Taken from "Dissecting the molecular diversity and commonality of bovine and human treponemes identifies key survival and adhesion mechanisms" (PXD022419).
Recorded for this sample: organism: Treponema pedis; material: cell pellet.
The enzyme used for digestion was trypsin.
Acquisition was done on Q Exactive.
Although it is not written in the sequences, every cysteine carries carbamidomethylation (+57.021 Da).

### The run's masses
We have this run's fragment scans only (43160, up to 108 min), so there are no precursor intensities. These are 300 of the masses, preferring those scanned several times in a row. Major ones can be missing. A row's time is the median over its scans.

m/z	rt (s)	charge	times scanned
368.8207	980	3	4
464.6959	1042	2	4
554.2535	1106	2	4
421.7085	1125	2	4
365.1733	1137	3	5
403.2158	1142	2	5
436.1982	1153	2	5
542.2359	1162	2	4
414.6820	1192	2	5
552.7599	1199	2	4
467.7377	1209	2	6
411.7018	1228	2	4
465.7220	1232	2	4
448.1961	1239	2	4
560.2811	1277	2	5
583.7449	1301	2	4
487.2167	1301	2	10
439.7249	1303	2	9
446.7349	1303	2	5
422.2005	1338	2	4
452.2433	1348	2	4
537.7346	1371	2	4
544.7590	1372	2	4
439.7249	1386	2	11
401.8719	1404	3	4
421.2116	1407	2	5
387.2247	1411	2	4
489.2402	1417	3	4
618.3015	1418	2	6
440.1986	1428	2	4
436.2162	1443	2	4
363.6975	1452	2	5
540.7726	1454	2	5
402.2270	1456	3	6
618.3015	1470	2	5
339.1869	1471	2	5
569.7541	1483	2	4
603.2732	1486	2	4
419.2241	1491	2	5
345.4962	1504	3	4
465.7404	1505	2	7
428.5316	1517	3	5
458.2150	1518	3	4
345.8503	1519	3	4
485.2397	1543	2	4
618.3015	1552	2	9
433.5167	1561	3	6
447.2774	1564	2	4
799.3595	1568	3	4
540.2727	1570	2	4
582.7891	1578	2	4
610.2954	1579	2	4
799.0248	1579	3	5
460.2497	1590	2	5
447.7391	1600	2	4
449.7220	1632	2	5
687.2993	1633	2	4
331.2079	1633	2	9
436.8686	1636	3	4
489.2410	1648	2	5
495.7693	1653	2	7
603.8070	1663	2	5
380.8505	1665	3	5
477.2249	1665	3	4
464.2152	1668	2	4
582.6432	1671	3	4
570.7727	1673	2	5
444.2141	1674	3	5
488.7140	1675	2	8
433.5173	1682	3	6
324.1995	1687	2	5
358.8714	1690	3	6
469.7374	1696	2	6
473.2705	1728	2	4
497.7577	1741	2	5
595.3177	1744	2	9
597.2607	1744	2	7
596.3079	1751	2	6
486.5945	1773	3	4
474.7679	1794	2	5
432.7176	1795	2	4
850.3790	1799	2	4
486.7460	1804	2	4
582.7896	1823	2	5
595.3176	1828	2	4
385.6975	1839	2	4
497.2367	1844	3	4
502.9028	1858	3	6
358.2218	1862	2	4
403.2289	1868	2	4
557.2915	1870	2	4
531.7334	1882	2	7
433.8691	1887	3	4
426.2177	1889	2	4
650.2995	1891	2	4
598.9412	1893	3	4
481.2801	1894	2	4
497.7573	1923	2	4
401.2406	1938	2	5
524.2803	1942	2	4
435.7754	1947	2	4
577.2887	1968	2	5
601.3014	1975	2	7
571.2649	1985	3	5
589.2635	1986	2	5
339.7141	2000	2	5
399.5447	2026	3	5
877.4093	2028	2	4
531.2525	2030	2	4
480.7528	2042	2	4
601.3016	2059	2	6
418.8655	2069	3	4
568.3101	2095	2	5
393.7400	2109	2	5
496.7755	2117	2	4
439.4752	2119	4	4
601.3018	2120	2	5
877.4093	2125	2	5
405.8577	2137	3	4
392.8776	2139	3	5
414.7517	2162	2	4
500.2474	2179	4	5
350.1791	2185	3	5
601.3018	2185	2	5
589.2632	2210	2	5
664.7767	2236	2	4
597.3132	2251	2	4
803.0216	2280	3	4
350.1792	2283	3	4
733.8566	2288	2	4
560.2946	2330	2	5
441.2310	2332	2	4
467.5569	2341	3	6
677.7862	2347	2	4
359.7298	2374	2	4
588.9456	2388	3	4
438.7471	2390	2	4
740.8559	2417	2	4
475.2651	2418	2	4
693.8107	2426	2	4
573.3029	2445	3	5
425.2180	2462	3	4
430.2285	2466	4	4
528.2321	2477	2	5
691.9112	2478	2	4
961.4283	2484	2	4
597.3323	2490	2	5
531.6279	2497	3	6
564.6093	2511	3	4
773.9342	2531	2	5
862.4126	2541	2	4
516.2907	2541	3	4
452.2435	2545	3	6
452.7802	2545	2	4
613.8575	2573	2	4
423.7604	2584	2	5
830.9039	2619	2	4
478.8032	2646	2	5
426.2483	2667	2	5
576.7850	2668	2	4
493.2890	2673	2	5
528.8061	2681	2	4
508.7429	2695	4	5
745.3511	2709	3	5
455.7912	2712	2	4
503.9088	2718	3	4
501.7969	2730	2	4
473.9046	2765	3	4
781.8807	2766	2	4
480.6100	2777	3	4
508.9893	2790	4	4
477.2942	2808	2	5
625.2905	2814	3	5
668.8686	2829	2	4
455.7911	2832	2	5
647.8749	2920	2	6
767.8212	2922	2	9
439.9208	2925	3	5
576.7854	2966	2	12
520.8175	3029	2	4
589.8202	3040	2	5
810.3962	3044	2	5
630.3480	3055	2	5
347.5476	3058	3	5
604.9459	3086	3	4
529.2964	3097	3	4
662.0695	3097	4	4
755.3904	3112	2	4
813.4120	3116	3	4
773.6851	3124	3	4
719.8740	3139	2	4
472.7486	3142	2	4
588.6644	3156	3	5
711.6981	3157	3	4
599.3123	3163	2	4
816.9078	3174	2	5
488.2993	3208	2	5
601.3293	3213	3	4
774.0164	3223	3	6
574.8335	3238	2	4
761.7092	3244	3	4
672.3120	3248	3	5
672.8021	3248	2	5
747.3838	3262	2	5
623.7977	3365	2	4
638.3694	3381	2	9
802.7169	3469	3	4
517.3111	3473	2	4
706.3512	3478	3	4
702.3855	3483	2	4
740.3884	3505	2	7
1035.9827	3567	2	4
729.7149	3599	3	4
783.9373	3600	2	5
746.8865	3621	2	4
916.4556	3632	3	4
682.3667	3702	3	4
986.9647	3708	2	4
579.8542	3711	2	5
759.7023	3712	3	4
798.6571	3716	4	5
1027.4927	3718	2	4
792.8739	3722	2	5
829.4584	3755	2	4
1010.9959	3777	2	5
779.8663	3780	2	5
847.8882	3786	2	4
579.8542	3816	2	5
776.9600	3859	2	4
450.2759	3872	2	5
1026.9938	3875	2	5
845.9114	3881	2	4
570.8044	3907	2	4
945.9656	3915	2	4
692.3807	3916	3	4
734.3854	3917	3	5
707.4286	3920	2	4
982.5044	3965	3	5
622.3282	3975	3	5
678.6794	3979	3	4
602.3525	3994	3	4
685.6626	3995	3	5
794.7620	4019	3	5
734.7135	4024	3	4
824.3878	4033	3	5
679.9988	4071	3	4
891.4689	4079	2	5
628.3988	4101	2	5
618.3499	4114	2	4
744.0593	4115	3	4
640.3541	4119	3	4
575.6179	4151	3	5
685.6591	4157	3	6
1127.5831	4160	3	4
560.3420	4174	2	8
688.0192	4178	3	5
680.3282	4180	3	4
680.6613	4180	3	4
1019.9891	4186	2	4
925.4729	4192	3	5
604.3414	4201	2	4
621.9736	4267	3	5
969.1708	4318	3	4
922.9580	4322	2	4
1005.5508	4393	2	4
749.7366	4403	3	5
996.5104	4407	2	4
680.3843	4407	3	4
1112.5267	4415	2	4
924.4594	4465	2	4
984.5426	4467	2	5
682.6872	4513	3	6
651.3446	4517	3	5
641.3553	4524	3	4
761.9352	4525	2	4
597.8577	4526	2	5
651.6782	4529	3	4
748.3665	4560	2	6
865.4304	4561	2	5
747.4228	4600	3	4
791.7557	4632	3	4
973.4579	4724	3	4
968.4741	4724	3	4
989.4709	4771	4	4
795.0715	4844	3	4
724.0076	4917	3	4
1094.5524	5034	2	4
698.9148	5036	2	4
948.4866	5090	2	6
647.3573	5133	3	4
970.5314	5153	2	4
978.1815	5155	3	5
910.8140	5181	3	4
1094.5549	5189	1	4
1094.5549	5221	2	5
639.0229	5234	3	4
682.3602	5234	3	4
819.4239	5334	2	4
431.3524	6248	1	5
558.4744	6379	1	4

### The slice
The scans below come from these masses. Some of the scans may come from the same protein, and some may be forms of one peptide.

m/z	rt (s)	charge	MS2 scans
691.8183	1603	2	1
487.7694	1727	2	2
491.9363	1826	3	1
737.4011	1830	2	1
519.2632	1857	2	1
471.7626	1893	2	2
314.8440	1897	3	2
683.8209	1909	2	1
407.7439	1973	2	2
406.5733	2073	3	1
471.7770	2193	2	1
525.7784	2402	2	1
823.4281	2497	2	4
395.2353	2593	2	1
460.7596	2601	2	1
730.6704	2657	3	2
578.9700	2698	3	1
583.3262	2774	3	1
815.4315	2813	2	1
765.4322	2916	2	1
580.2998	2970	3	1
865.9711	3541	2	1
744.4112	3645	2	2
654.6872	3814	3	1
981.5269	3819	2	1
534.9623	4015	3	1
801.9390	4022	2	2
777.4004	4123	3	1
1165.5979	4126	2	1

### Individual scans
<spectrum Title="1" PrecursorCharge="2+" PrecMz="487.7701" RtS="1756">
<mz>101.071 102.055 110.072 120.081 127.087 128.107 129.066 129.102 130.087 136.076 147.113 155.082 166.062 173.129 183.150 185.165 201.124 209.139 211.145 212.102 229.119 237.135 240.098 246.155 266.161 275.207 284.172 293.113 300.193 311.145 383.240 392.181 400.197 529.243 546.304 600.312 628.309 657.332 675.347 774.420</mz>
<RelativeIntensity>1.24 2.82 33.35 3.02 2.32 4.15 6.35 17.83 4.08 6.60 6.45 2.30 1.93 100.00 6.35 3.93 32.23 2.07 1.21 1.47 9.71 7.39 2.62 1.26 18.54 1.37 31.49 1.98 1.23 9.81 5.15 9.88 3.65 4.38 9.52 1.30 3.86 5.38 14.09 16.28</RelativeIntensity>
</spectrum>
Assignments:
- y1, 147.113
- y2, 284.172
- y3, 383.240
- y4, 546.304
- y5, 675.347
- y6, 774.420
- b2, 201.124
- b3, 300.193
- y1-H2O, 129.102
- y1-NH3, 130.087
- y2-H2O, 266.161
- y5-H2O, 657.332
- a2, 173.129
- internal VH-CO, 209.139
- internal VE, 229.119
- internal VH, 237.135
- internal EY, 293.113
- internal VEY, 392.181
- internal YVH, 400.197
- internal EYVH, 529.243
- Imm-E, 102.055
- Imm-H, 110.072
- Imm-Y, 136.076
Peptide matches:
  SLVEYVHK [very strong, 99%]
Protein: Pyridoxal 5'-phosphate synthase subunit PdxS (pdxS, S6A3I1, Treponema pedis)

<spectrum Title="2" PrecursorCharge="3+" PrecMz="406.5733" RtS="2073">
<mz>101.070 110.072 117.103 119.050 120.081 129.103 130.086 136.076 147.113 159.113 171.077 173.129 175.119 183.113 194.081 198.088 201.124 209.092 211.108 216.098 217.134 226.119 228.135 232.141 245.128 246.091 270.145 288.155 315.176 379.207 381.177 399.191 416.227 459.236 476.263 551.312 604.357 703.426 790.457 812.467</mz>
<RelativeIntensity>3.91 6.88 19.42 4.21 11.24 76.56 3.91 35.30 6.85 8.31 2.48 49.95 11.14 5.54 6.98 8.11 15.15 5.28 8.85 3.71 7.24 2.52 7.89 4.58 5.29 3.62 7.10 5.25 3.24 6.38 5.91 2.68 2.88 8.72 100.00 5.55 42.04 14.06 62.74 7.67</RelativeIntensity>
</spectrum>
Assignments:
- y1, 175.119
- y2, 232.141
- y3, 379.207
- y4, 476.263
- y5, 604.357
- y6, 703.426
- y7, 790.457
- b2, 228.135
- y4-NH3, 459.236
- y10-NH3 2+, 551.312
- b2-NH3, 211.108
- internal SI-CO, 173.129
- internal SI-H2O, 183.113
- internal QS-H2O, 198.088
- internal SI, 201.124
- internal QS, 216.098
- internal PF-CO, 217.134
- internal PF, 245.128
- internal SIS-H2O, 270.145
- internal SIS, 288.155
- Imm-Q, 101.070
- Imm-F, 120.081
Peptide matches:
  VQSISVKPFGR [very strong, 99%]
Protein: Uncharacterized protein (TPE_2325, S6A917, Treponema pedis)

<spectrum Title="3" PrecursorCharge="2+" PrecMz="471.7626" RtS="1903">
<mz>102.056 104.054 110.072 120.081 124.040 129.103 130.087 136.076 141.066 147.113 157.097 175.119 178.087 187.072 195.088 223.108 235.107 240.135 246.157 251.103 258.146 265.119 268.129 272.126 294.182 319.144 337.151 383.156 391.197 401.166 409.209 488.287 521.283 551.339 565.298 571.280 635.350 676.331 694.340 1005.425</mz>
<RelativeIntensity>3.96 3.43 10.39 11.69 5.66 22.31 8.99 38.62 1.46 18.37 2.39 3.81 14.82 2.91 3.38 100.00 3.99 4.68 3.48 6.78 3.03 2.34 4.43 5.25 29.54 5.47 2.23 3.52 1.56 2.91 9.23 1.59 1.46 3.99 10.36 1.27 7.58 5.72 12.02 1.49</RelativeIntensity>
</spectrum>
Assignments:
- y1, 175.119
- y2, 246.157
- y4, 488.287
- y5, 635.350
- Imm-E, 102.056
- Imm-H, 110.072
- Imm-F, 120.081
Peptide matches:
  IGHFIEAR [strong, 90%]
Protein: Pyridoxal 5'-phosphate synthase subunit PdxS (pdxS, S6A3I1, Treponema pedis)

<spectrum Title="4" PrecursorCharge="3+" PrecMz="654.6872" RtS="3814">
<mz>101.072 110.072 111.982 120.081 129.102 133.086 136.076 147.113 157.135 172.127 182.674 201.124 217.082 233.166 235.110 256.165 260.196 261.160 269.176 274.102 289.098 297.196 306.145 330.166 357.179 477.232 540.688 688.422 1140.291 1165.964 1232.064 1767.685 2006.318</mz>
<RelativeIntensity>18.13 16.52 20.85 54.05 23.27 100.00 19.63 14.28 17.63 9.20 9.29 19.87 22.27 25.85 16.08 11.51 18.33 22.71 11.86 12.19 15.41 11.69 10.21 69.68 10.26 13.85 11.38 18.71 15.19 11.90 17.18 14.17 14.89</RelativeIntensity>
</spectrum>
Assignments:
- y1, 147.113
- y2, 260.196
- y6, 688.422
- b2, 217.082
- b3, 330.166
- b4, 477.232
- y1-H2O, 129.102
- internal GDT, 274.102
- Imm-Q, 101.072
- Imm-F, 120.081
Peptide matches:
  TDIFIQPSGDTVVTLDIK [strong, 90%]
Protein: Uncharacterized protein (TPE_2325, S6A917, Treponema pedis)

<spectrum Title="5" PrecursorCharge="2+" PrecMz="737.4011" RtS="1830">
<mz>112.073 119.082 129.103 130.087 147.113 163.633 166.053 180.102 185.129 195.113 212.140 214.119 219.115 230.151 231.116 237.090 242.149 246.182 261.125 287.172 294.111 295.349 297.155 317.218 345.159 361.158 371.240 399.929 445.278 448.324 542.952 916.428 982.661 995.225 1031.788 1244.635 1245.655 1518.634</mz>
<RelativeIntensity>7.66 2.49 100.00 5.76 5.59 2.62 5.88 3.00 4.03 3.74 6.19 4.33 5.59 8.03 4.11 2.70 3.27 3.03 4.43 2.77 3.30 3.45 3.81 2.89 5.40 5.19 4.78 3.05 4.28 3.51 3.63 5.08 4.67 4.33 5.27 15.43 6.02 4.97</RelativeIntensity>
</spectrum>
Assignments:
- y1, 147.113
- y2, 246.182
- y3, 317.218
- y4, 445.278
- y13, 1244.635
- b2, 230.151
- b3, 287.172
- b10, 916.428
- y1-H2O, 129.103
- y1-NH3, 130.087
- b2-H2O, 212.140
Peptide matches:
  TKGEAGTGDVIQAVK [very strong, 99%]
Protein: Pyridoxal 5'-phosphate synthase subunit PdxS (pdxS, S6A3I1, Treponema pedis)

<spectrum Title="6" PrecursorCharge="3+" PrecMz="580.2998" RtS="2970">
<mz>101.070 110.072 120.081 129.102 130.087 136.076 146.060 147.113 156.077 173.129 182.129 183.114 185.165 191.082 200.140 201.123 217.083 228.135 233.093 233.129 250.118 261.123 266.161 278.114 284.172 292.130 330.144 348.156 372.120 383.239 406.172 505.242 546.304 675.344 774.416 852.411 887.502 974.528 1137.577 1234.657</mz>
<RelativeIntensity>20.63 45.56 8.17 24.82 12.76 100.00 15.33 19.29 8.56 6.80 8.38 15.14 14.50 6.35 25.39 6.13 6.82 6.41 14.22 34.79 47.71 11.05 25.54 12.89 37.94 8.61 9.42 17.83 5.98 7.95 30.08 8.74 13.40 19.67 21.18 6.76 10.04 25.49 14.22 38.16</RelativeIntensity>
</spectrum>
Against scan 1, the neutral mass is about 764.35 Da heavier. The peaks in common include that scan's y1, y2, y3, y4, y5 and y6.
Assignments:
- y1, 147.113
- y2, 284.172
- y3, 383.239
- y4, 546.304
- y5, 675.344
- y6, 774.416
- y7, 887.502
- y8, 974.528
- y10, 1234.657
- b2, 278.114
- b3, 406.172
- b4, 505.242
- y1-H2O, 129.102
- y1-NH3, 130.087
- y2-H2O, 266.161
- a2, 250.118
- internal SL-CO, 173.129
- internal SL-H2O, 183.114
- internal QV-CO, 200.140
- internal SL, 201.123
- internal QV, 228.135
- internal PY-CO, 233.129
- internal PY, 261.123
- internal YQ, 292.130
- internal PYS-H2O, 330.144
- internal PYS, 348.156
- Imm-Q, 101.070
- Imm-H, 110.072
- Imm-Y, 136.076
Peptide matches:
  NYQVPYSLVEYVHK [very strong, 99%]
Protein: Pyridoxal 5'-phosphate synthase subunit PdxS (pdxS, S6A3I1, Treponema pedis)

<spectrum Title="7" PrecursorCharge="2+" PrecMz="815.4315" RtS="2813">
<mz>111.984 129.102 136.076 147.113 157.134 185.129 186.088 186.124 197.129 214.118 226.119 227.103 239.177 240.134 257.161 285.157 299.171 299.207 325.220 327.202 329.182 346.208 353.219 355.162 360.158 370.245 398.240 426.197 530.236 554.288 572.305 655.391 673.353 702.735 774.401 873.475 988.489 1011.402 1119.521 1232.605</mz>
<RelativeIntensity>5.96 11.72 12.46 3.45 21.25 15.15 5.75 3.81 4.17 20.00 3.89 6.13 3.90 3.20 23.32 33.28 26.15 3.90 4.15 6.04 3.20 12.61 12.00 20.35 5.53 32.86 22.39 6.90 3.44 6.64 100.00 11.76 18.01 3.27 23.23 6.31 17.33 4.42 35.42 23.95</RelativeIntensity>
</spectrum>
Assignments:
- y1, 147.113
- y3, 346.208
- y5, 572.305
- y6, 673.353
- y7, 774.401
- y8, 873.475
- y9, 988.489
- y11, 1232.605
- b2, 185.129
- b4, 299.171
- b5, 398.240
- y1-H2O, 129.102
- y3-NH3, 329.182
- y5-H2O, 554.288
- a2, 157.134
- a5, 370.245
- internal AGG, 186.088
- internal GGV, 214.118
- internal PE, 227.103
- internal AGGV, 285.157
- internal GGVI, 327.202
- internal PEQ, 355.162
- internal IMD, 360.158
- internal PEQA, 426.197
Peptide matches:
  LAGGVIMDVTTPEQAK [very strong, 99%]
Protein: Pyridoxal 5'-phosphate synthase subunit PdxS (pdxS, S6A3I1, Treponema pedis)

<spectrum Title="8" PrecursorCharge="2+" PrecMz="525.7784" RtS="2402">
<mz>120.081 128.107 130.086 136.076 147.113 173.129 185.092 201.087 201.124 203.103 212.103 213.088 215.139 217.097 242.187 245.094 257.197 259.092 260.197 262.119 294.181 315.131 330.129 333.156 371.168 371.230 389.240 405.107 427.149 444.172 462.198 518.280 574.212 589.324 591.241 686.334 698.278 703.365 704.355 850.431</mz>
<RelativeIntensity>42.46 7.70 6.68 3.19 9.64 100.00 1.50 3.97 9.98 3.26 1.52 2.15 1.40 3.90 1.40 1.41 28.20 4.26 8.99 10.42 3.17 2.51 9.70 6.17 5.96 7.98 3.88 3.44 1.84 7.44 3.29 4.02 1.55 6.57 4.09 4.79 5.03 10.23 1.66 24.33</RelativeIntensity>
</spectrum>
Assignments:
- y1, 147.113
- y2, 260.197
- y3, 389.240
- y4, 518.280
- y5, 589.324
- y6, 703.365
- y7, 850.431
- b2, 201.124
- y1-NH3, 130.086
- y2-H2O, 242.187
- y3-H2O, 371.230
- y6-NH3, 686.334
- a2, 173.129
- internal AE, 201.087
- internal EE, 259.092
- internal FN, 262.119
- internal NAE, 315.131
- internal AEE, 330.129
- internal FNA, 333.156
- internal NAEE, 444.172
- internal FNAE, 462.198
- Imm-F, 120.081
Peptide matches:
  SIFNAEEIK [very strong, 99%]
Protein: Uncharacterized protein (TPE_2325, S6A917, Treponema pedis)

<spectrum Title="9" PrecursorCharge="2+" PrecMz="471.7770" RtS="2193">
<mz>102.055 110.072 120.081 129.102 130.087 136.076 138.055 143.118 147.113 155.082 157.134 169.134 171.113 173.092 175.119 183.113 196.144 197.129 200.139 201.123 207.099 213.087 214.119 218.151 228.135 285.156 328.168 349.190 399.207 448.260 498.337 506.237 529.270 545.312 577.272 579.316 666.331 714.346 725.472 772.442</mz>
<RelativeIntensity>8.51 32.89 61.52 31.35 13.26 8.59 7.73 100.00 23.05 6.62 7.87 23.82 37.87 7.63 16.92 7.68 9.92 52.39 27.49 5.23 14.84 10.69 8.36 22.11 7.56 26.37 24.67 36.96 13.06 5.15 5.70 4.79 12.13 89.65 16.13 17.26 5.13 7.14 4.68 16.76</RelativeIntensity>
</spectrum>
Assignments:
- y1, 147.113
- y2, 218.151
- y3, 349.190
- y4, 448.260
- y5, 545.312
- y7, 772.442
- b2, 171.113
- b3, 285.156
- y1-H2O, 129.102
- y1-NH3, 130.087
- y2-H2O, 200.139
- y2-NH3, 201.123
- a2, 143.118
- internal PV-CO, 169.134
- internal PV, 197.129
- internal VN, 214.119
- internal NI, 228.135
- internal PVM, 328.168
- internal PVMA, 399.207
Peptide matches:
  AVNIPVMAK [very strong, 99%]
Protein: Pyridoxal 5'-phosphate synthase subunit PdxS (pdxS, S6A3I1, Treponema pedis)

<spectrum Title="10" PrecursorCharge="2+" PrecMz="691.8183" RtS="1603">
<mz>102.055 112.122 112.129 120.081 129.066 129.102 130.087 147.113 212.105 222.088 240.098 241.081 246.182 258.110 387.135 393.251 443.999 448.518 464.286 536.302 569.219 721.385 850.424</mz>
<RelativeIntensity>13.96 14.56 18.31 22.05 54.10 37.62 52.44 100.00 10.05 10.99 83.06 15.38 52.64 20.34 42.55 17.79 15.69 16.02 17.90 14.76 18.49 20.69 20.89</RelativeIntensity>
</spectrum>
Assignments:
- y1, 147.113
- y2, 246.182
- y3, 393.251
- y4, 464.286
- y6, 721.385
- y7, 850.424
- b2, 258.110
- y1-H2O, 129.102
- y1-NH3, 130.087
- b2-H2O, 240.098
- b2-NH3, 241.081
- b3-H2O, 387.135
- a1, 102.055
- Imm-F, 120.081
Peptide matches:
  EQM[Oxidation]QEEQAFVK [very strong, 99%]
Protein: Uncharacterized protein (TPE_2325, S6A917, Treponema pedis)

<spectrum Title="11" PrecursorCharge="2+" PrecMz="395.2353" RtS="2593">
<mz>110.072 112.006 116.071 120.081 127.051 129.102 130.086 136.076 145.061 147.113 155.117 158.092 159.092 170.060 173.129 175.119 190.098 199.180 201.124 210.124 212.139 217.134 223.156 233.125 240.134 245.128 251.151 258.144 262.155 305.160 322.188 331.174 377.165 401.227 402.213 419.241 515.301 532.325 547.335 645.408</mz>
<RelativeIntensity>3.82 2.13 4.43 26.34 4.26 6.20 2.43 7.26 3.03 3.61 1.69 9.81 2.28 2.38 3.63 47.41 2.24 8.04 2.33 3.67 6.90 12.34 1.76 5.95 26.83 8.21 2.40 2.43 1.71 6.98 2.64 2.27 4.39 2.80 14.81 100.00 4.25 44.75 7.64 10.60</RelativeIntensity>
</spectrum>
Assignments:
- y1, 175.119
- y2, 322.188
- y3, 419.241
- y4, 532.325
- y5, 645.408
- b2, 145.061
- b3, 258.144
- y1-NH3, 158.092
- y2-NH3, 305.160
- y3-H2O, 401.227
- y3-NH3, 402.213
- y4-NH3, 515.301
- b2-H2O, 127.051
- b3-H2O, 240.134
- internal SI-CO, 173.129
- internal SI, 201.124
- internal PF-CO, 217.134
- internal PF, 245.128
- Imm-F, 120.081
Peptide matches:
  GSILPFR [very strong, 99%]
Protein: Uncharacterized protein (TPE_2447, S6A4Y5, Treponema pedis)

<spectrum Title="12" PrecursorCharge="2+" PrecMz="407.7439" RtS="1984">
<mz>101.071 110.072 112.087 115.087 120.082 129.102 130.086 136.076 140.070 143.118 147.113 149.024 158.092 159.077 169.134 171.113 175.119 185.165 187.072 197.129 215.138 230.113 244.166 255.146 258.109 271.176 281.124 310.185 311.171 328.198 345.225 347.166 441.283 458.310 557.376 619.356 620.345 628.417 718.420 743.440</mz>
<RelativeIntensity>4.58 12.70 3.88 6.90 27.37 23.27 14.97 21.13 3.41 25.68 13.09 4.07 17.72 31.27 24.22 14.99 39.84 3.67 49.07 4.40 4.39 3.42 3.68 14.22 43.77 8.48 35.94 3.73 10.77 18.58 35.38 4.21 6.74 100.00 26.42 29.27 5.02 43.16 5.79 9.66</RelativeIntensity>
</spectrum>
Assignments:
- y1, 175.119
- y3, 345.225
- y4, 458.310
- y5, 557.376
- y7, 743.440
- b3, 258.109
- y1-NH3, 158.092
- y3-NH3, 328.198
- y4-NH3, 441.283
- a3, 230.113
- Imm-R-NH3, 112.087
Peptide matches:
  AEGVILGR [moderate, 80%]
Protein: Resolvase/invertase-type recombinase catalytic domain-containing protein (HMPREF9195_00972, A0AA87TGT8, Treponema medium), if the peptide is right

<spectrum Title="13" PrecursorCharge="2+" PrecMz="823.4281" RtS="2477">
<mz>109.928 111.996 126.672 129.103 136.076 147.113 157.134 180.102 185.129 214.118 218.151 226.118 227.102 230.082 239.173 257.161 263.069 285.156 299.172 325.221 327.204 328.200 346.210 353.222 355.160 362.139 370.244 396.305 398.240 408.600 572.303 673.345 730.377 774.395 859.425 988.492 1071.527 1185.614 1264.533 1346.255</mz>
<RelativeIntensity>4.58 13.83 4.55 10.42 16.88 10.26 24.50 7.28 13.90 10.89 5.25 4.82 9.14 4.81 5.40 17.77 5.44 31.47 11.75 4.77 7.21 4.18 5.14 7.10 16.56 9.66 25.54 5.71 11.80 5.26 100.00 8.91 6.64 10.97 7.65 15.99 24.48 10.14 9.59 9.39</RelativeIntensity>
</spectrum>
Against scan 7, this peptide measures about 15.99 Da heavier. Shared peaks include that scan's b4, b5, y1, y3, y5, y6, y7 and y9.
Assignments:
- y1, 147.113
- y2, 218.151
- y3, 346.210
- y5, 572.303
- y6, 673.345
- y7, 774.395
- y9, 988.492
- b2, 185.129
- b4, 299.172
- b5, 398.240
- y1-H2O, 129.103
- y3-H2O, 328.200
- y10-CH4SO, 1071.527
- a2, 157.134
- a5, 370.244
- internal GGV, 214.118
- internal PE, 227.102
- internal M[Oxidation]D, 263.069
- internal AGGV, 285.156
- internal GGVI, 327.204
- internal PEQ, 355.160
- internal M[Oxidation]DV, 362.139
Peptide matches:
  LAGGVIM[Oxidation]DVTTPEQAK [very strong, 99%]
Protein: Pyridoxal 5'-phosphate synthase subunit PdxS (pdxS, S6A3I1, Treponema pedis)

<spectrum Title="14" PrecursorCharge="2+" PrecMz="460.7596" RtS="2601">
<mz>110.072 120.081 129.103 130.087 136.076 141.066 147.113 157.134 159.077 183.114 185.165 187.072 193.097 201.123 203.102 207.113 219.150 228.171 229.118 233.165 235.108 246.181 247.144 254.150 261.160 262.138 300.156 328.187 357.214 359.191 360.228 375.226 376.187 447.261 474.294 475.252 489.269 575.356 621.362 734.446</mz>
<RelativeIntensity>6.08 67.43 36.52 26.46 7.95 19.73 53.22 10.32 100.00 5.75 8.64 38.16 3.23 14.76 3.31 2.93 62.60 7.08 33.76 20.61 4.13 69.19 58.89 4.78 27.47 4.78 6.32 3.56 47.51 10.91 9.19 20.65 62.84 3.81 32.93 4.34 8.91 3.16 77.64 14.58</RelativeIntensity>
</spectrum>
Assignments:
- y1, 147.113
- y2, 246.181
- y3, 375.226
- y4, 474.294
- y5, 621.362
- y6, 734.446
- b2, 187.072
- b3, 300.156
- y1-H2O, 129.103
- y1-NH3, 130.087
- y2-H2O, 228.171
- y3-H2O, 357.214
- a2, 159.077
- internal VE-CO, 201.123
- internal FV-CO, 219.150
- internal VE, 229.118
- internal IF-CO, 233.165
- internal FV, 247.144
- internal IF, 261.160
- internal VEV, 328.187
- internal IFV, 360.228
- internal FVE, 376.187
- internal FVEV, 475.252
- internal IFVE, 489.269
- Imm-F, 120.081
Peptide matches:
  DAIFVEVK [very strong, 99%]
Protein: Uncharacterized protein (TPE_2325, S6A917, Treponema pedis)

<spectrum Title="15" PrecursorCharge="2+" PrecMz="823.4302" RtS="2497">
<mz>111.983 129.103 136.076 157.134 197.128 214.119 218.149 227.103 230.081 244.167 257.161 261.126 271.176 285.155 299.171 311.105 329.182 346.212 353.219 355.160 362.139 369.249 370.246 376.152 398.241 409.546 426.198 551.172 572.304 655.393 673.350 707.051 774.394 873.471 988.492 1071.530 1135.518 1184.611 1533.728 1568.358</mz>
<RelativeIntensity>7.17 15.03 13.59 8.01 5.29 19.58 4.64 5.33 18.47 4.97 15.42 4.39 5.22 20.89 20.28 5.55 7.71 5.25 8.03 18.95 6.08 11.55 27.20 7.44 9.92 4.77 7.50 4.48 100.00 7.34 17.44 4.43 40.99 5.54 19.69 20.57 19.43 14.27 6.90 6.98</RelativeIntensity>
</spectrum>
Same precursor as scan 13 and at about the same time. Shared peaks include that scan's b4, b5, y2, y3, y5, y6, y7 and y9.
Assignments:
- y2, 218.149
- y3, 346.212
- y5, 572.304
- y6, 673.350
- y7, 774.394
- y8, 873.471
- y9, 988.492
- y10, 1135.518
- b4, 299.171
- b5, 398.241
- y1-H2O, 129.103
- y3-NH3, 329.182
- y10-CH4SO, 1071.530
- y11-CH4SO, 1184.611
- a2, 157.134
- a4, 271.176
- a5, 370.246
- internal GGV, 214.119
- internal PE, 227.103
- internal IM[Oxidation], 261.126
- internal AGGV, 285.155
- internal PEQ, 355.160
- internal M[Oxidation]DV, 362.139
- internal IM[Oxidation]D, 376.152
- internal PEQA, 426.198
Peptide matches:
  LAGGVIM[Oxidation]DVTTPEQAK [very strong, 99%]
Protein: Pyridoxal 5'-phosphate synthase subunit PdxS (pdxS, S6A3I1, Treponema pedis)

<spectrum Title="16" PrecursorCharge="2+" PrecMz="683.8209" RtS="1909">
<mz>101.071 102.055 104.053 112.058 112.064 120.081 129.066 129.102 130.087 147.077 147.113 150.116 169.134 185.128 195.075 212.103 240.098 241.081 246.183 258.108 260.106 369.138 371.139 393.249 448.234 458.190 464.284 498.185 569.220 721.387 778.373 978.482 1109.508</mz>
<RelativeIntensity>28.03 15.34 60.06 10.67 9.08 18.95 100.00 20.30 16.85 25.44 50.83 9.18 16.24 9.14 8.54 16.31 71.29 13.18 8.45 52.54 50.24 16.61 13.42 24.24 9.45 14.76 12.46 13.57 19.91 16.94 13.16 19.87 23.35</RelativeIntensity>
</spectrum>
Compared with scan 10, the neutral mass is about 15.99 Da lighter. Shared peaks include that scan's b2, y1, y2, y3, y4 and y6.
Assignments:
- y1, 147.113
- y2, 246.183
- y3, 393.249
- y4, 464.284
- y6, 721.387
- y8, 978.482
- y9, 1109.508
- b2, 258.108
- y1-H2O, 129.102
- y1-NH3, 130.087
- b2-H2O, 240.098
- b2-NH3, 241.081
- b3-H2O, 371.139
- a1, 102.055
- internal QM, 260.106
- internal EEQA, 458.190
- Imm-Q, 101.071
- Imm-M, 104.053
- Imm-F, 120.081
Peptide matches:
  EQMQEEQAFVK [very strong, 99%]
Protein: Uncharacterized protein (TPE_2325, S6A917, Treponema pedis)

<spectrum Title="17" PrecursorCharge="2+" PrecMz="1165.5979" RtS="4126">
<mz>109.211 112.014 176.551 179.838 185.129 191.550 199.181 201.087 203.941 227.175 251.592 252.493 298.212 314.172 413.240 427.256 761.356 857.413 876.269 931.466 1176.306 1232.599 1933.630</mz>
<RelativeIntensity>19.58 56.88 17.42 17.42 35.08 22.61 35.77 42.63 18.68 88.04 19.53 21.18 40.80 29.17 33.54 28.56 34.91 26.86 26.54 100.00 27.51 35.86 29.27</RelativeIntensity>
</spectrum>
Assignments:
- y6, 761.356
- y8, 931.466
- y11, 1232.599
- b2, 227.175
- b3, 298.212
- b4, 427.256
- b8, 857.413
- a2, 199.181
- internal LA, 185.129
- internal AE, 201.087
Peptide matches:
  ILAEVSEDLGAAMVGINEEEIK [strong, 90%]
Protein: Pyridoxal 5'-phosphate synthase subunit PdxS (pdxS, S6A3I1, Treponema pedis)

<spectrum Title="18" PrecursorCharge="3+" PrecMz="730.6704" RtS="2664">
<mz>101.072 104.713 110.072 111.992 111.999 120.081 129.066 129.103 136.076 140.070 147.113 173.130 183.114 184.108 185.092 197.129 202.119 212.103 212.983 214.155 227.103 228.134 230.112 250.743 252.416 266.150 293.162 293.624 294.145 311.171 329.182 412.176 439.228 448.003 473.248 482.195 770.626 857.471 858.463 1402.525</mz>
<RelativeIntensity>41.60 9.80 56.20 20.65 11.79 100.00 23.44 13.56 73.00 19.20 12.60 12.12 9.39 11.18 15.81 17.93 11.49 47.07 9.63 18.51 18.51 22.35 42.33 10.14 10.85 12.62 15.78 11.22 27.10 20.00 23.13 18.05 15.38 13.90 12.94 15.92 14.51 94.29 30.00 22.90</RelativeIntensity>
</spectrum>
Assignments: -
Peptide matches: unknown

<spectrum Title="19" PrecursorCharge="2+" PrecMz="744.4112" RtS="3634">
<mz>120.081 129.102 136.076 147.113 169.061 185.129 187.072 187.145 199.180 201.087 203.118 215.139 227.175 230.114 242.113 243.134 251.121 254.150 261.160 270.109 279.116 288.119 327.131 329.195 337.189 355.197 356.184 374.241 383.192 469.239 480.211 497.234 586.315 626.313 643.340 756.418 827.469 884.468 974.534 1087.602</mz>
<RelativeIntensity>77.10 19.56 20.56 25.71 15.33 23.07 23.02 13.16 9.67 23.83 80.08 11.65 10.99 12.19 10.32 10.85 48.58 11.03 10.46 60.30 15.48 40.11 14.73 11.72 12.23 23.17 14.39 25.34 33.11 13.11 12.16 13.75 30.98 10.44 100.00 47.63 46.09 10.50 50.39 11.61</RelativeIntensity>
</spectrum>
Assignments:
- y1, 147.113
- y3, 374.241
- y5, 586.315
- y6, 643.340
- y7, 756.418
- y8, 827.469
- y9, 974.534
- y10, 1087.602
- b2, 187.072
- b3, 288.119
- y1-H2O, 129.102
- y6-NH3, 626.313
- b2-H2O, 169.061
- b3-H2O, 270.109
- b4-H2O, 383.192
- internal AI, 185.129
- internal TL-CO, 187.145
- internal LL-CO, 199.180
- internal TL, 215.139
- internal LL, 227.175
- internal LF, 261.160
- internal PDN, 327.131
- Imm-F, 120.081
Peptide matches:
  EGTLLFAIGPDNIK [very strong, 99%]
Protein: Uncharacterized protein (TPE_2325, S6A917, Treponema pedis)

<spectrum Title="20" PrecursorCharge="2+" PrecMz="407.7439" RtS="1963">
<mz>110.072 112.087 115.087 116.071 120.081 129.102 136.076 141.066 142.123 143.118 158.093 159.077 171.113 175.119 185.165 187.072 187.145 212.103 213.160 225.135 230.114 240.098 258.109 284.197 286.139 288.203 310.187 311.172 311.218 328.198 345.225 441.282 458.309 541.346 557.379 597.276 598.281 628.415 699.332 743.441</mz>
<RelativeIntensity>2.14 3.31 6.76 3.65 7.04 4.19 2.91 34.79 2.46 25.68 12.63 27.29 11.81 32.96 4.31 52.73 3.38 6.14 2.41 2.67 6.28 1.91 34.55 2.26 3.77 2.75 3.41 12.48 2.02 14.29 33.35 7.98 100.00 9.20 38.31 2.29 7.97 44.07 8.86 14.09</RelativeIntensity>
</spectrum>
Assignments:
- y1, 175.119
- y3, 345.225
- y4, 458.309
- y5, 557.379
- y7, 743.441
- b3, 258.109
- y1-NH3, 158.093
- y3-NH3, 328.198
- y4-NH3, 441.282
- b3-H2O, 240.098
- a3, 230.114
- internal LG-CO, 143.118
- internal EG-CO, 159.077
- internal LG, 171.113
- internal VI-CO, 185.165
- internal EG, 187.072
- internal VI, 213.160
- internal ILG, 284.197
- internal EGV, 286.139
- Imm-R-NH3, 112.087
Peptide matches:
  AEGVILGR [moderate, 80%]
Protein: Resolvase/invertase-type recombinase catalytic domain-containing protein (HMPREF9195_00972, A0AA87TGT8, Treponema medium), if the peptide is right

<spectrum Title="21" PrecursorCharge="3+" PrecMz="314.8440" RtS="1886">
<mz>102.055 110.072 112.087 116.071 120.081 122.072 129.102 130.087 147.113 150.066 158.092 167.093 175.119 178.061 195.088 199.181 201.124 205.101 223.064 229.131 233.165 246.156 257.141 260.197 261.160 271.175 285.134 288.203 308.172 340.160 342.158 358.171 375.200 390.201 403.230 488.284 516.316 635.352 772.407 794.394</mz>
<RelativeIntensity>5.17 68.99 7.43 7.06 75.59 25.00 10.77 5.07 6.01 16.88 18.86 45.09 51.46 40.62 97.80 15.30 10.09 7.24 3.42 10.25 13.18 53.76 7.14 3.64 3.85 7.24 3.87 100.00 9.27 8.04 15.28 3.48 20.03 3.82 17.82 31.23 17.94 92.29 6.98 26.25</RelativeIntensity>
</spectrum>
The same neutral mass as scan 3, at another charge and at about the same time. Recurring here: scan 3's y1, y2, y4 and y5.
Assignments:
- y1, 175.119
- y2, 246.156
- y3, 375.200
- y4, 488.284
- y5, 635.352
- y6, 772.407
- b3, 308.172
- y1-NH3, 158.092
- y2-NH3, 229.131
- y3-NH3, 358.171
- internal GH-CO, 167.093
- internal GH, 195.088
- internal FI-CO, 233.165
- internal HF-CO, 257.141
- internal FI, 261.160
- internal HF, 285.134
- internal GHF, 342.158
- internal FIE, 390.201
- Imm-E, 102.055
- Imm-H, 110.072
- Imm-R-NH3, 112.087
- Imm-F, 120.081
Peptide matches:
  IGHFIEAR [very strong, 99%]
Protein: Pyridoxal 5'-phosphate synthase subunit PdxS (pdxS, S6A3I1, Treponema pedis)

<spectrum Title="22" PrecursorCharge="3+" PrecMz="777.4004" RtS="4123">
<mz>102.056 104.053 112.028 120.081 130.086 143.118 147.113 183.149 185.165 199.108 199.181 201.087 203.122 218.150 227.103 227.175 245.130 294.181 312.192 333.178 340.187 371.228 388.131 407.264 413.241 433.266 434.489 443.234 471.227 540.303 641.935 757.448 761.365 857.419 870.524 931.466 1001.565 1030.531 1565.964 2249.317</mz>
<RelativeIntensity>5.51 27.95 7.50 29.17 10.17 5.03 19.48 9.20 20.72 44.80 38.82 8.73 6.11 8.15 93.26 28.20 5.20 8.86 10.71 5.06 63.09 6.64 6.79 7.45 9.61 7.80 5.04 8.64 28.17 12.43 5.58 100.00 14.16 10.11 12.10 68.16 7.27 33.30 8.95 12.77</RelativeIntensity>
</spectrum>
Same neutral mass as scan 17, in a different charge state and at about the same time. The peaks in common include that scan's b2, b8, y6 and y8.
Assignments:
- y1, 147.113
- y6, 761.365
- y8, 931.466
- y9, 1030.531
- b2, 227.175
- b8, 857.419
- y1-NH3, 130.086
- y3-H2O, 371.228
- a2, 199.181
- internal EEE, 388.131
- Imm-E, 102.056
- Imm-M, 104.053
Peptide matches:
  ILAEVSEDLGAAMVGINEEEIK [strong, 90%]
Protein: Pyridoxal 5'-phosphate synthase subunit PdxS (pdxS, S6A3I1, Treponema pedis)

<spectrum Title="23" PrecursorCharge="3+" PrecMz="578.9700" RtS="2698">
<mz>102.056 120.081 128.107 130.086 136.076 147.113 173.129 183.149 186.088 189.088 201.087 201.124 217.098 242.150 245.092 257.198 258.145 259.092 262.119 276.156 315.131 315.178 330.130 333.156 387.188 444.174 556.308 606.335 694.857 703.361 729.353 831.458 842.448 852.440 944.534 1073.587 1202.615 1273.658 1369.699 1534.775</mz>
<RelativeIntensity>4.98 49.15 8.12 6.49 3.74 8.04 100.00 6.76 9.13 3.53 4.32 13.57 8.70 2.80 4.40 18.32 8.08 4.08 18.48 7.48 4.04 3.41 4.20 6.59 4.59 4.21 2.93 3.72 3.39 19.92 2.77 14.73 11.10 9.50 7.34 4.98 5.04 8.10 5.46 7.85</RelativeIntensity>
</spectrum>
Relative to scan 8, the neutral mass is about 684.35 Da heavier. Recurring here: scan 8's b2 and y1. Moved by the same mass: scan 8's y2 to 944.534 (y8 here), y3 to 1073.587 (y9 here), y4 to 1202.615 (y10 here), y5 to 1273.658 (y11 here), y7 to 1534.775 (y13 here).
Assignments:
- y1, 147.113
- y2, 276.156
- y6, 703.361
- y7, 831.458
- y8, 944.534
- y9, 1073.587
- y10, 1202.615
- y11, 1273.658
- y13, 1534.775
- b2, 201.124
- y1-NH3, 130.086
- y2-H2O, 258.145
- y3-H2O, 387.188
- y12-H2O, 1369.699
- a2, 173.129
- internal NA, 186.088
- internal AE, 201.087
- internal QL, 242.150
- internal EE, 259.092
- internal FN, 262.119
- internal NAE, 315.131
- internal AEE, 330.130
- internal FNA, 333.156
- internal NAEE, 444.174
- Imm-E, 102.056
- Imm-F, 120.081
Peptide matches:
  SIFNAEEIKGQLEEK [very strong, 99%]
Protein: Uncharacterized protein (TPE_2325, S6A917, Treponema pedis)

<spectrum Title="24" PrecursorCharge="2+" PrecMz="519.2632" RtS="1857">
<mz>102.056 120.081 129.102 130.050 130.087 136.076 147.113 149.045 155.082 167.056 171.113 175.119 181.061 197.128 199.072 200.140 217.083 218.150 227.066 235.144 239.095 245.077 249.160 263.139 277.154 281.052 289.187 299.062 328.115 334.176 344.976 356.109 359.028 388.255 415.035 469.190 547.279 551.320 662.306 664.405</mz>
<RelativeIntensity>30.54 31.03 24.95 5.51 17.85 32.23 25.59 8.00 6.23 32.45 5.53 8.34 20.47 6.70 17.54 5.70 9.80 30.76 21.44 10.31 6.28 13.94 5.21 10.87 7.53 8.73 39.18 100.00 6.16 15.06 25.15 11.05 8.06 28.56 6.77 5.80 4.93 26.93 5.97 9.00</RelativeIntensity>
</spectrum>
Assignments:
- y1, 147.113
- y2, 218.150
- y3, 289.187
- y4, 388.255
- y5, 551.320
- y6, 664.405
- b2, 245.077
- y1-H2O, 129.102
- y1-NH3, 130.087
- y2-H2O, 200.140
- b2-H2O, 227.066
- b3-H2O, 356.109
- b4-H2O, 469.190
- a1, 102.056
- a2, 217.083
- internal VA, 171.113
- internal YV-CO, 235.144
- internal LY-CO, 249.160
- internal YV, 263.139
- internal LY, 277.154
- internal YVA, 334.176
- Imm-Y, 136.076
Peptide matches:
  EDELYVAAK [very strong, 99%]
Protein: Pyridoxal 5'-phosphate synthase subunit PdxS (pdxS, S6A3I1, Treponema pedis)

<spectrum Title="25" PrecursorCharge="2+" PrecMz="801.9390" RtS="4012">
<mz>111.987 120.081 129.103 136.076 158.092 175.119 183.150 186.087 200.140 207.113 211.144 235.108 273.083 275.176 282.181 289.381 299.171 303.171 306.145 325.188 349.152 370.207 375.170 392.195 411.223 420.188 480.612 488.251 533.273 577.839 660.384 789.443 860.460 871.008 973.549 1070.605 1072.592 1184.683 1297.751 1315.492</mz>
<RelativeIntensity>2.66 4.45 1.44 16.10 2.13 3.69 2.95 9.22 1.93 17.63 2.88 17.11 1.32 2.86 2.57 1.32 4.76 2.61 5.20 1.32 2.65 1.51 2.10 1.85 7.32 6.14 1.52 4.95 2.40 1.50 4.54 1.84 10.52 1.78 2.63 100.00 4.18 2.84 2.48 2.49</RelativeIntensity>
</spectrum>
Assignments:
- y1, 175.119
- y5, 660.384
- y7, 860.460
- y8, 973.549
- y9, 1070.605
- b2, 235.108
- b3, 306.145
- b4, 420.188
- b5, 533.273
- y1-NH3, 158.092
- a2, 207.113
- a4, 392.195
- internal IP-CO, 183.150
- internal AN, 186.087
- internal IP, 211.144
- internal PLA, 282.181
- internal ANI, 299.171
- internal NIP, 325.188
- internal YAN, 349.152
- internal PLAE, 411.223
- Imm-Y, 136.076
Peptide matches:
  AYANIPLAEILCVR [very strong, 99%]
Protein: Uncharacterized protein (TPE_2325, S6A917, Treponema pedis)

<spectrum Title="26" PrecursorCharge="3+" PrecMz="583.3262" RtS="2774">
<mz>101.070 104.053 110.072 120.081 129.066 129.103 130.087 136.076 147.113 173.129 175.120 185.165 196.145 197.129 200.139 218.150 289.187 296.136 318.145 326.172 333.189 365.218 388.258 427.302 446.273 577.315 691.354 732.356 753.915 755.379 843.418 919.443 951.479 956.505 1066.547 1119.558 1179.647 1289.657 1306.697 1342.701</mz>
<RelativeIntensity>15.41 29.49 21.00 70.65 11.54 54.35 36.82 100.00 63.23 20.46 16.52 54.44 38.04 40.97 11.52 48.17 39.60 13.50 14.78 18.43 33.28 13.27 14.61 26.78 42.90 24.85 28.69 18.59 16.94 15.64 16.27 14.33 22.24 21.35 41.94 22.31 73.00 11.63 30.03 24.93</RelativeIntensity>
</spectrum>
Compared with scan 24, this peptide measures about 710.44 Da heavier. The peaks in common include scan 24's y1, y2, y3 and y4.
Assignments:
- y1, 147.113
- y2, 218.150
- y3, 289.187
- y4, 388.258
- y11, 1306.697
- y13 2+, 753.915
- y1-H2O, 129.103
- y1-NH3, 130.087
- y2-H2O, 200.139
- b3-NH3, 326.172
- b9-H2O, 1066.547
- b10-H2O, 1179.647
- b11-H2O, 1342.701
- a1, 101.070
- Imm-Y, 136.076
Peptide matches:
  QLTVLREDELYVAAK [strong, 90%]
Protein: Pyridoxal 5'-phosphate synthase subunit PdxS (pdxS, S6A3I1, Treponema pedis)

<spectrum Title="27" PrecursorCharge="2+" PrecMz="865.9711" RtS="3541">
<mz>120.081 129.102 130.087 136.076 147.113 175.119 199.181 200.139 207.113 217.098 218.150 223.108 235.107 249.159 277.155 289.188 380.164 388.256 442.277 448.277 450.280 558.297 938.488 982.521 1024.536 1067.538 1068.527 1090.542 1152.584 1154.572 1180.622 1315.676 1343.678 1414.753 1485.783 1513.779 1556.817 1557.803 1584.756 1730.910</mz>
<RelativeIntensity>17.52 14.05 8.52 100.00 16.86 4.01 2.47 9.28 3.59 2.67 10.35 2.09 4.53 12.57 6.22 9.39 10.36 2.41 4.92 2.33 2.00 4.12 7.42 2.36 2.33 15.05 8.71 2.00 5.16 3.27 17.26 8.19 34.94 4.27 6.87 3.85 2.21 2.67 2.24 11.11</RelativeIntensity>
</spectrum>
Compared with scan 26, this peptide measures about 17.03 Da lighter. Recurring here: scan 26's y1, y2, y3 and y4.
Assignments:
- y1, 147.113
- y2, 218.150
- y3, 289.188
- y4, 388.256
- b8, 938.488
- b9, 1067.538
- b10, 1180.622
- b11, 1343.678
- b13, 1513.779
- y1-H2O, 129.102
- y1-NH3, 130.087
- y2-H2O, 200.139
- b2-H2O, 207.113
- internal LY-CO, 249.159
- internal LY, 277.155
- Imm-Y, 136.076
Peptide matches:
  [Gln->pyro-Glu]-QLTVLREDELYVAAK [very strong, 99%]
Protein: Pyridoxal 5'-phosphate synthase subunit PdxS (pdxS, S6A3I1, Treponema pedis)

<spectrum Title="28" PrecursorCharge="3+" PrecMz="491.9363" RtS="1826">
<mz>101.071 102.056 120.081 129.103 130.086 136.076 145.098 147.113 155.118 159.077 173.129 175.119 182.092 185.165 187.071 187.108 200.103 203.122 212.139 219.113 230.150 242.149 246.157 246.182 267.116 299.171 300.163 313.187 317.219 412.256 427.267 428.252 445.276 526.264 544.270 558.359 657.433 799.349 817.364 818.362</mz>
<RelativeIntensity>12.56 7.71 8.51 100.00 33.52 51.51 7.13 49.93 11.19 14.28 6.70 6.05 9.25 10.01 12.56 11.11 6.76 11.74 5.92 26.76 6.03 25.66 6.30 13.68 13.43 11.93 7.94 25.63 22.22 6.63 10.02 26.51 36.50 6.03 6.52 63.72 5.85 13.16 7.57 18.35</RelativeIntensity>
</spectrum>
The same neutral mass as scan 5, at another charge and at about the same time. Recurring here: scan 5's b2, y1, y2, y3 and y4.
Assignments:
- y1, 147.113
- y2, 246.182
- y3, 317.219
- y4, 445.276
- y5, 558.359
- y6, 657.433
- b2, 230.150
- b6, 544.270
- b9, 817.364
- y1-H2O, 129.103
- y1-NH3, 130.086
- y4-H2O, 427.267
- y4-NH3, 428.252
- b2-H2O, 212.139
- b6-H2O, 526.264
- b9-H2O, 799.349
- internal GT, 159.077
- internal GE, 187.071
- internal QA, 200.103
- internal IQ, 242.149
- internal QAV, 299.171
- internal IQA, 313.187
- internal VIQA, 412.256
- Imm-Q, 101.071
- Imm-E, 102.056
Peptide matches:
  TKGEAGTGDVIQAVK [very strong, 99%]
Protein: Pyridoxal 5'-phosphate synthase subunit PdxS (pdxS, S6A3I1, Treponema pedis)

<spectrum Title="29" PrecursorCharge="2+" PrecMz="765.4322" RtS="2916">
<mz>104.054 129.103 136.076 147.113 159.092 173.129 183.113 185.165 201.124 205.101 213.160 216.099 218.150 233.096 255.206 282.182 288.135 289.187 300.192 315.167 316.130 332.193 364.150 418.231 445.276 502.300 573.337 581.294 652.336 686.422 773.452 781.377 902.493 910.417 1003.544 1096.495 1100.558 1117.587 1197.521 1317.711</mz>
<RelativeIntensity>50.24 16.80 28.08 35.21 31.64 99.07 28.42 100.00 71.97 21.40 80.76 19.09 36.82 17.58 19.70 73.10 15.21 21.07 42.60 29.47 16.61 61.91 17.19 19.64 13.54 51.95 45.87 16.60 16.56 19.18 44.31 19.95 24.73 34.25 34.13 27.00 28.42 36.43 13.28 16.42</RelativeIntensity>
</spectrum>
Assignments:
- y1, 147.113
- y2, 218.150
- y3, 332.193
- y4, 445.276
- y5, 502.300
- y6, 573.337
- y7, 686.422
- y8, 773.452
- y9, 902.493
- y10, 1003.544
- y11, 1117.587
- y13, 1317.711
- b2, 213.160
- b3, 300.192
- y1-H2O, 129.103
- y2-NH3, 201.124
- y3-NH3, 315.167
- y11-NH3, 1100.558
- b3-H2O, 282.182
- a2, 185.165
- internal NT, 216.099
Peptide matches:
  VLSINTESLAGINAK [very strong, 99%]
Protein: Uncharacterized protein (TPE_2325, S6A917, Treponema pedis)
Probable co-eluting peptide: VTMTWEEAYEAAK/2 at m/z 764.85, with y3 289.187, y4 418.231, y5 581.294, y7 781.377, y8 910.417, y9 1096.495

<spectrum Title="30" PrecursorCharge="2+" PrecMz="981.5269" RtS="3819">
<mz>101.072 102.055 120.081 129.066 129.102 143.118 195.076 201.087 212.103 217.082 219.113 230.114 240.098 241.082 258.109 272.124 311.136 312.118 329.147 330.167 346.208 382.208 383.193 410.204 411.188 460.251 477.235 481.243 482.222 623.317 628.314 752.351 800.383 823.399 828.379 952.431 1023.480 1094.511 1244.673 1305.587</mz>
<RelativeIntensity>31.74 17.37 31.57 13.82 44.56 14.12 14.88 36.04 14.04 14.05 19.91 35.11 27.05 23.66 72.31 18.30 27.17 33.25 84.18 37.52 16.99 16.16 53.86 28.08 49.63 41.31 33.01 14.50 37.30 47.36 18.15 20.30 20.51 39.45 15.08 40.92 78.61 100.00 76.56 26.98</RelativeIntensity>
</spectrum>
Same neutral mass as scan 4, at another charge and at about the same time. Recurring here: that scan's b2, b3 and b4.
Assignments:
- y12, 1244.673
- b2, 217.082
- b3, 330.167
- b4, 477.235
- y1-H2O, 129.102
- Imm-Q, 101.072
- Imm-F, 120.081
Peptide matches:
  TDIFIQPSGDTVVTLDIK [weak, 60%]
Protein: Uncharacterized protein (TPE_2325, S6A917, Treponema pedis), if the peptide is right
Probable co-eluting peptide: QEAVAFAESIKEDAQDIAAEAEYNQAK/3 at m/z 980.47, with b2 258.109, b3 329.147, y3 346.208, y4 460.251, y5 623.317, y7 823.399, y8 952.431, y9 1023.480, y10 1094.511

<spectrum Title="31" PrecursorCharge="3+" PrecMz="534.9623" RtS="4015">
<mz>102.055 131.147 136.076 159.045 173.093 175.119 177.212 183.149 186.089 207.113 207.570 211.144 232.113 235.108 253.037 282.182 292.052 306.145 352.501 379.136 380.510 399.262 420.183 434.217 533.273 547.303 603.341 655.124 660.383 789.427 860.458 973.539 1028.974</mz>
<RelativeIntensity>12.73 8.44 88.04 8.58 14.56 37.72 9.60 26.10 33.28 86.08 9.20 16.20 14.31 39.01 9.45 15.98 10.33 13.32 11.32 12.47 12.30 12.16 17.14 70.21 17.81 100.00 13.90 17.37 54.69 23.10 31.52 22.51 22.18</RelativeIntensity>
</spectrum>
The same neutral mass as scan 25, at another charge and at about the same time. The peaks in common include that scan's b2, b3, b4, b5, y1, y5, y7 and y8.
Assignments:
- y1, 175.119
- y3, 434.217
- y4, 547.303
- y5, 660.383
- y6, 789.427
- y7, 860.458
- y8, 973.539
- b2, 235.108
- b3, 306.145
- b4, 420.183
- b5, 533.273
- a2, 207.113
- internal IP-CO, 183.149
- internal AN, 186.089
- internal IP, 211.144
- internal PLA, 282.182
- Imm-E, 102.055
- Imm-Y, 136.076
Peptide matches:
  AYANIPLAEILCVR [very strong, 99%]
Protein: Uncharacterized protein (TPE_2325, S6A917, Treponema pedis)

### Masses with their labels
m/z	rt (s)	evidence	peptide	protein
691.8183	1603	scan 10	EQM[Oxidation]QEEQAFVK	Uncharacterized protein (S6A917)
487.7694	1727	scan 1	SLVEYVHK	pdxS
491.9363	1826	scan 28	TKGEAGTGDVIQAVK	pdxS
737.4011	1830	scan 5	TKGEAGTGDVIQAVK	pdxS
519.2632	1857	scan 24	EDELYVAAK	pdxS
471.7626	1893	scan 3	IGHFIEAR	pdxS
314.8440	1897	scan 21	IGHFIEAR	pdxS
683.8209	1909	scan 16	EQMQEEQAFVK	Uncharacterized protein (S6A917)
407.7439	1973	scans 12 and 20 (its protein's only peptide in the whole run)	AEGVILGR (uncertain)	Resolvase/invertase-type recombinase catalytic domain-containing protein (A0AA87TGT8), if the peptide is right (rests on one peptide)
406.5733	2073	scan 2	VQSISVKPFGR	Uncharacterized protein (S6A917)
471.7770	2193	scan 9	AVNIPVMAK	pdxS
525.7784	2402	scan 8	SIFNAEEIK	Uncharacterized protein (S6A917)
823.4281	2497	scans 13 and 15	LAGGVIM[Oxidation]DVTTPEQAK	pdxS
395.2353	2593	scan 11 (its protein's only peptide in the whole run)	GSILPFR	Uncharacterized protein (S6A4Y5) (rests on one peptide)
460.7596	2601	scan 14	DAIFVEVK	Uncharacterized protein (S6A917)
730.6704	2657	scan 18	no label	-
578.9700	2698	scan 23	SIFNAEEIKGQLEEK	Uncharacterized protein (S6A917)
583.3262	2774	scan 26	QLTVLREDELYVAAK	pdxS
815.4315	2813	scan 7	LAGGVIMDVTTPEQAK	pdxS
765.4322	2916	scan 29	VLSINTESLAGINAK	Uncharacterized protein (S6A917)
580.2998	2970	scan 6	NYQVPYSLVEYVHK	pdxS
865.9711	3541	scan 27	[Gln->pyro-Glu]-QLTVLREDELYVAAK	pdxS
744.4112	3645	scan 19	EGTLLFAIGPDNIK	Uncharacterized protein (S6A917)
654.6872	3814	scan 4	TDIFIQPSGDTVVTLDIK	Uncharacterized protein (S6A917)
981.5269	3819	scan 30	TDIFIQPSGDTVVTLDIK (uncertain)	Uncharacterized protein (S6A917), if the peptide is right
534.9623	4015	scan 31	AYANIPLAEILCVR	Uncharacterized protein (S6A917)
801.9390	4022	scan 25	AYANIPLAEILCVR	Uncharacterized protein (S6A917)
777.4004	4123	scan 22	ILAEVSEDLGAAMVGINEEEIK	pdxS
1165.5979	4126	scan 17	ILAEVSEDLGAAMVGINEEEIK	pdxS

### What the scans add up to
- Scans 1, 3, 5, 6, 7, 9, 13, 15, 17, 21, 22, 24, 26, 27 and 28: 9 peptides of Pyridoxal 5'-phosphate synthase subunit PdxS (pdxS, S6A3I1, Treponema pedis). These scans cover residues 7-22, 63-71, 74-81, 138-152, 163-191 and 253-274 of its 282 residues.
- Scans 2, 4, 8, 10, 14, 16, 19, 23, 25, 29 and 31: 9 peptides of Uncharacterized protein (TPE_2325, S6A917, Treponema pedis). These scans cover residues 46-63, 88-102, 106-120, 126-136, 141-154, 217-227 and 235-256 of its 259 residues. Scan 30 may belong here too.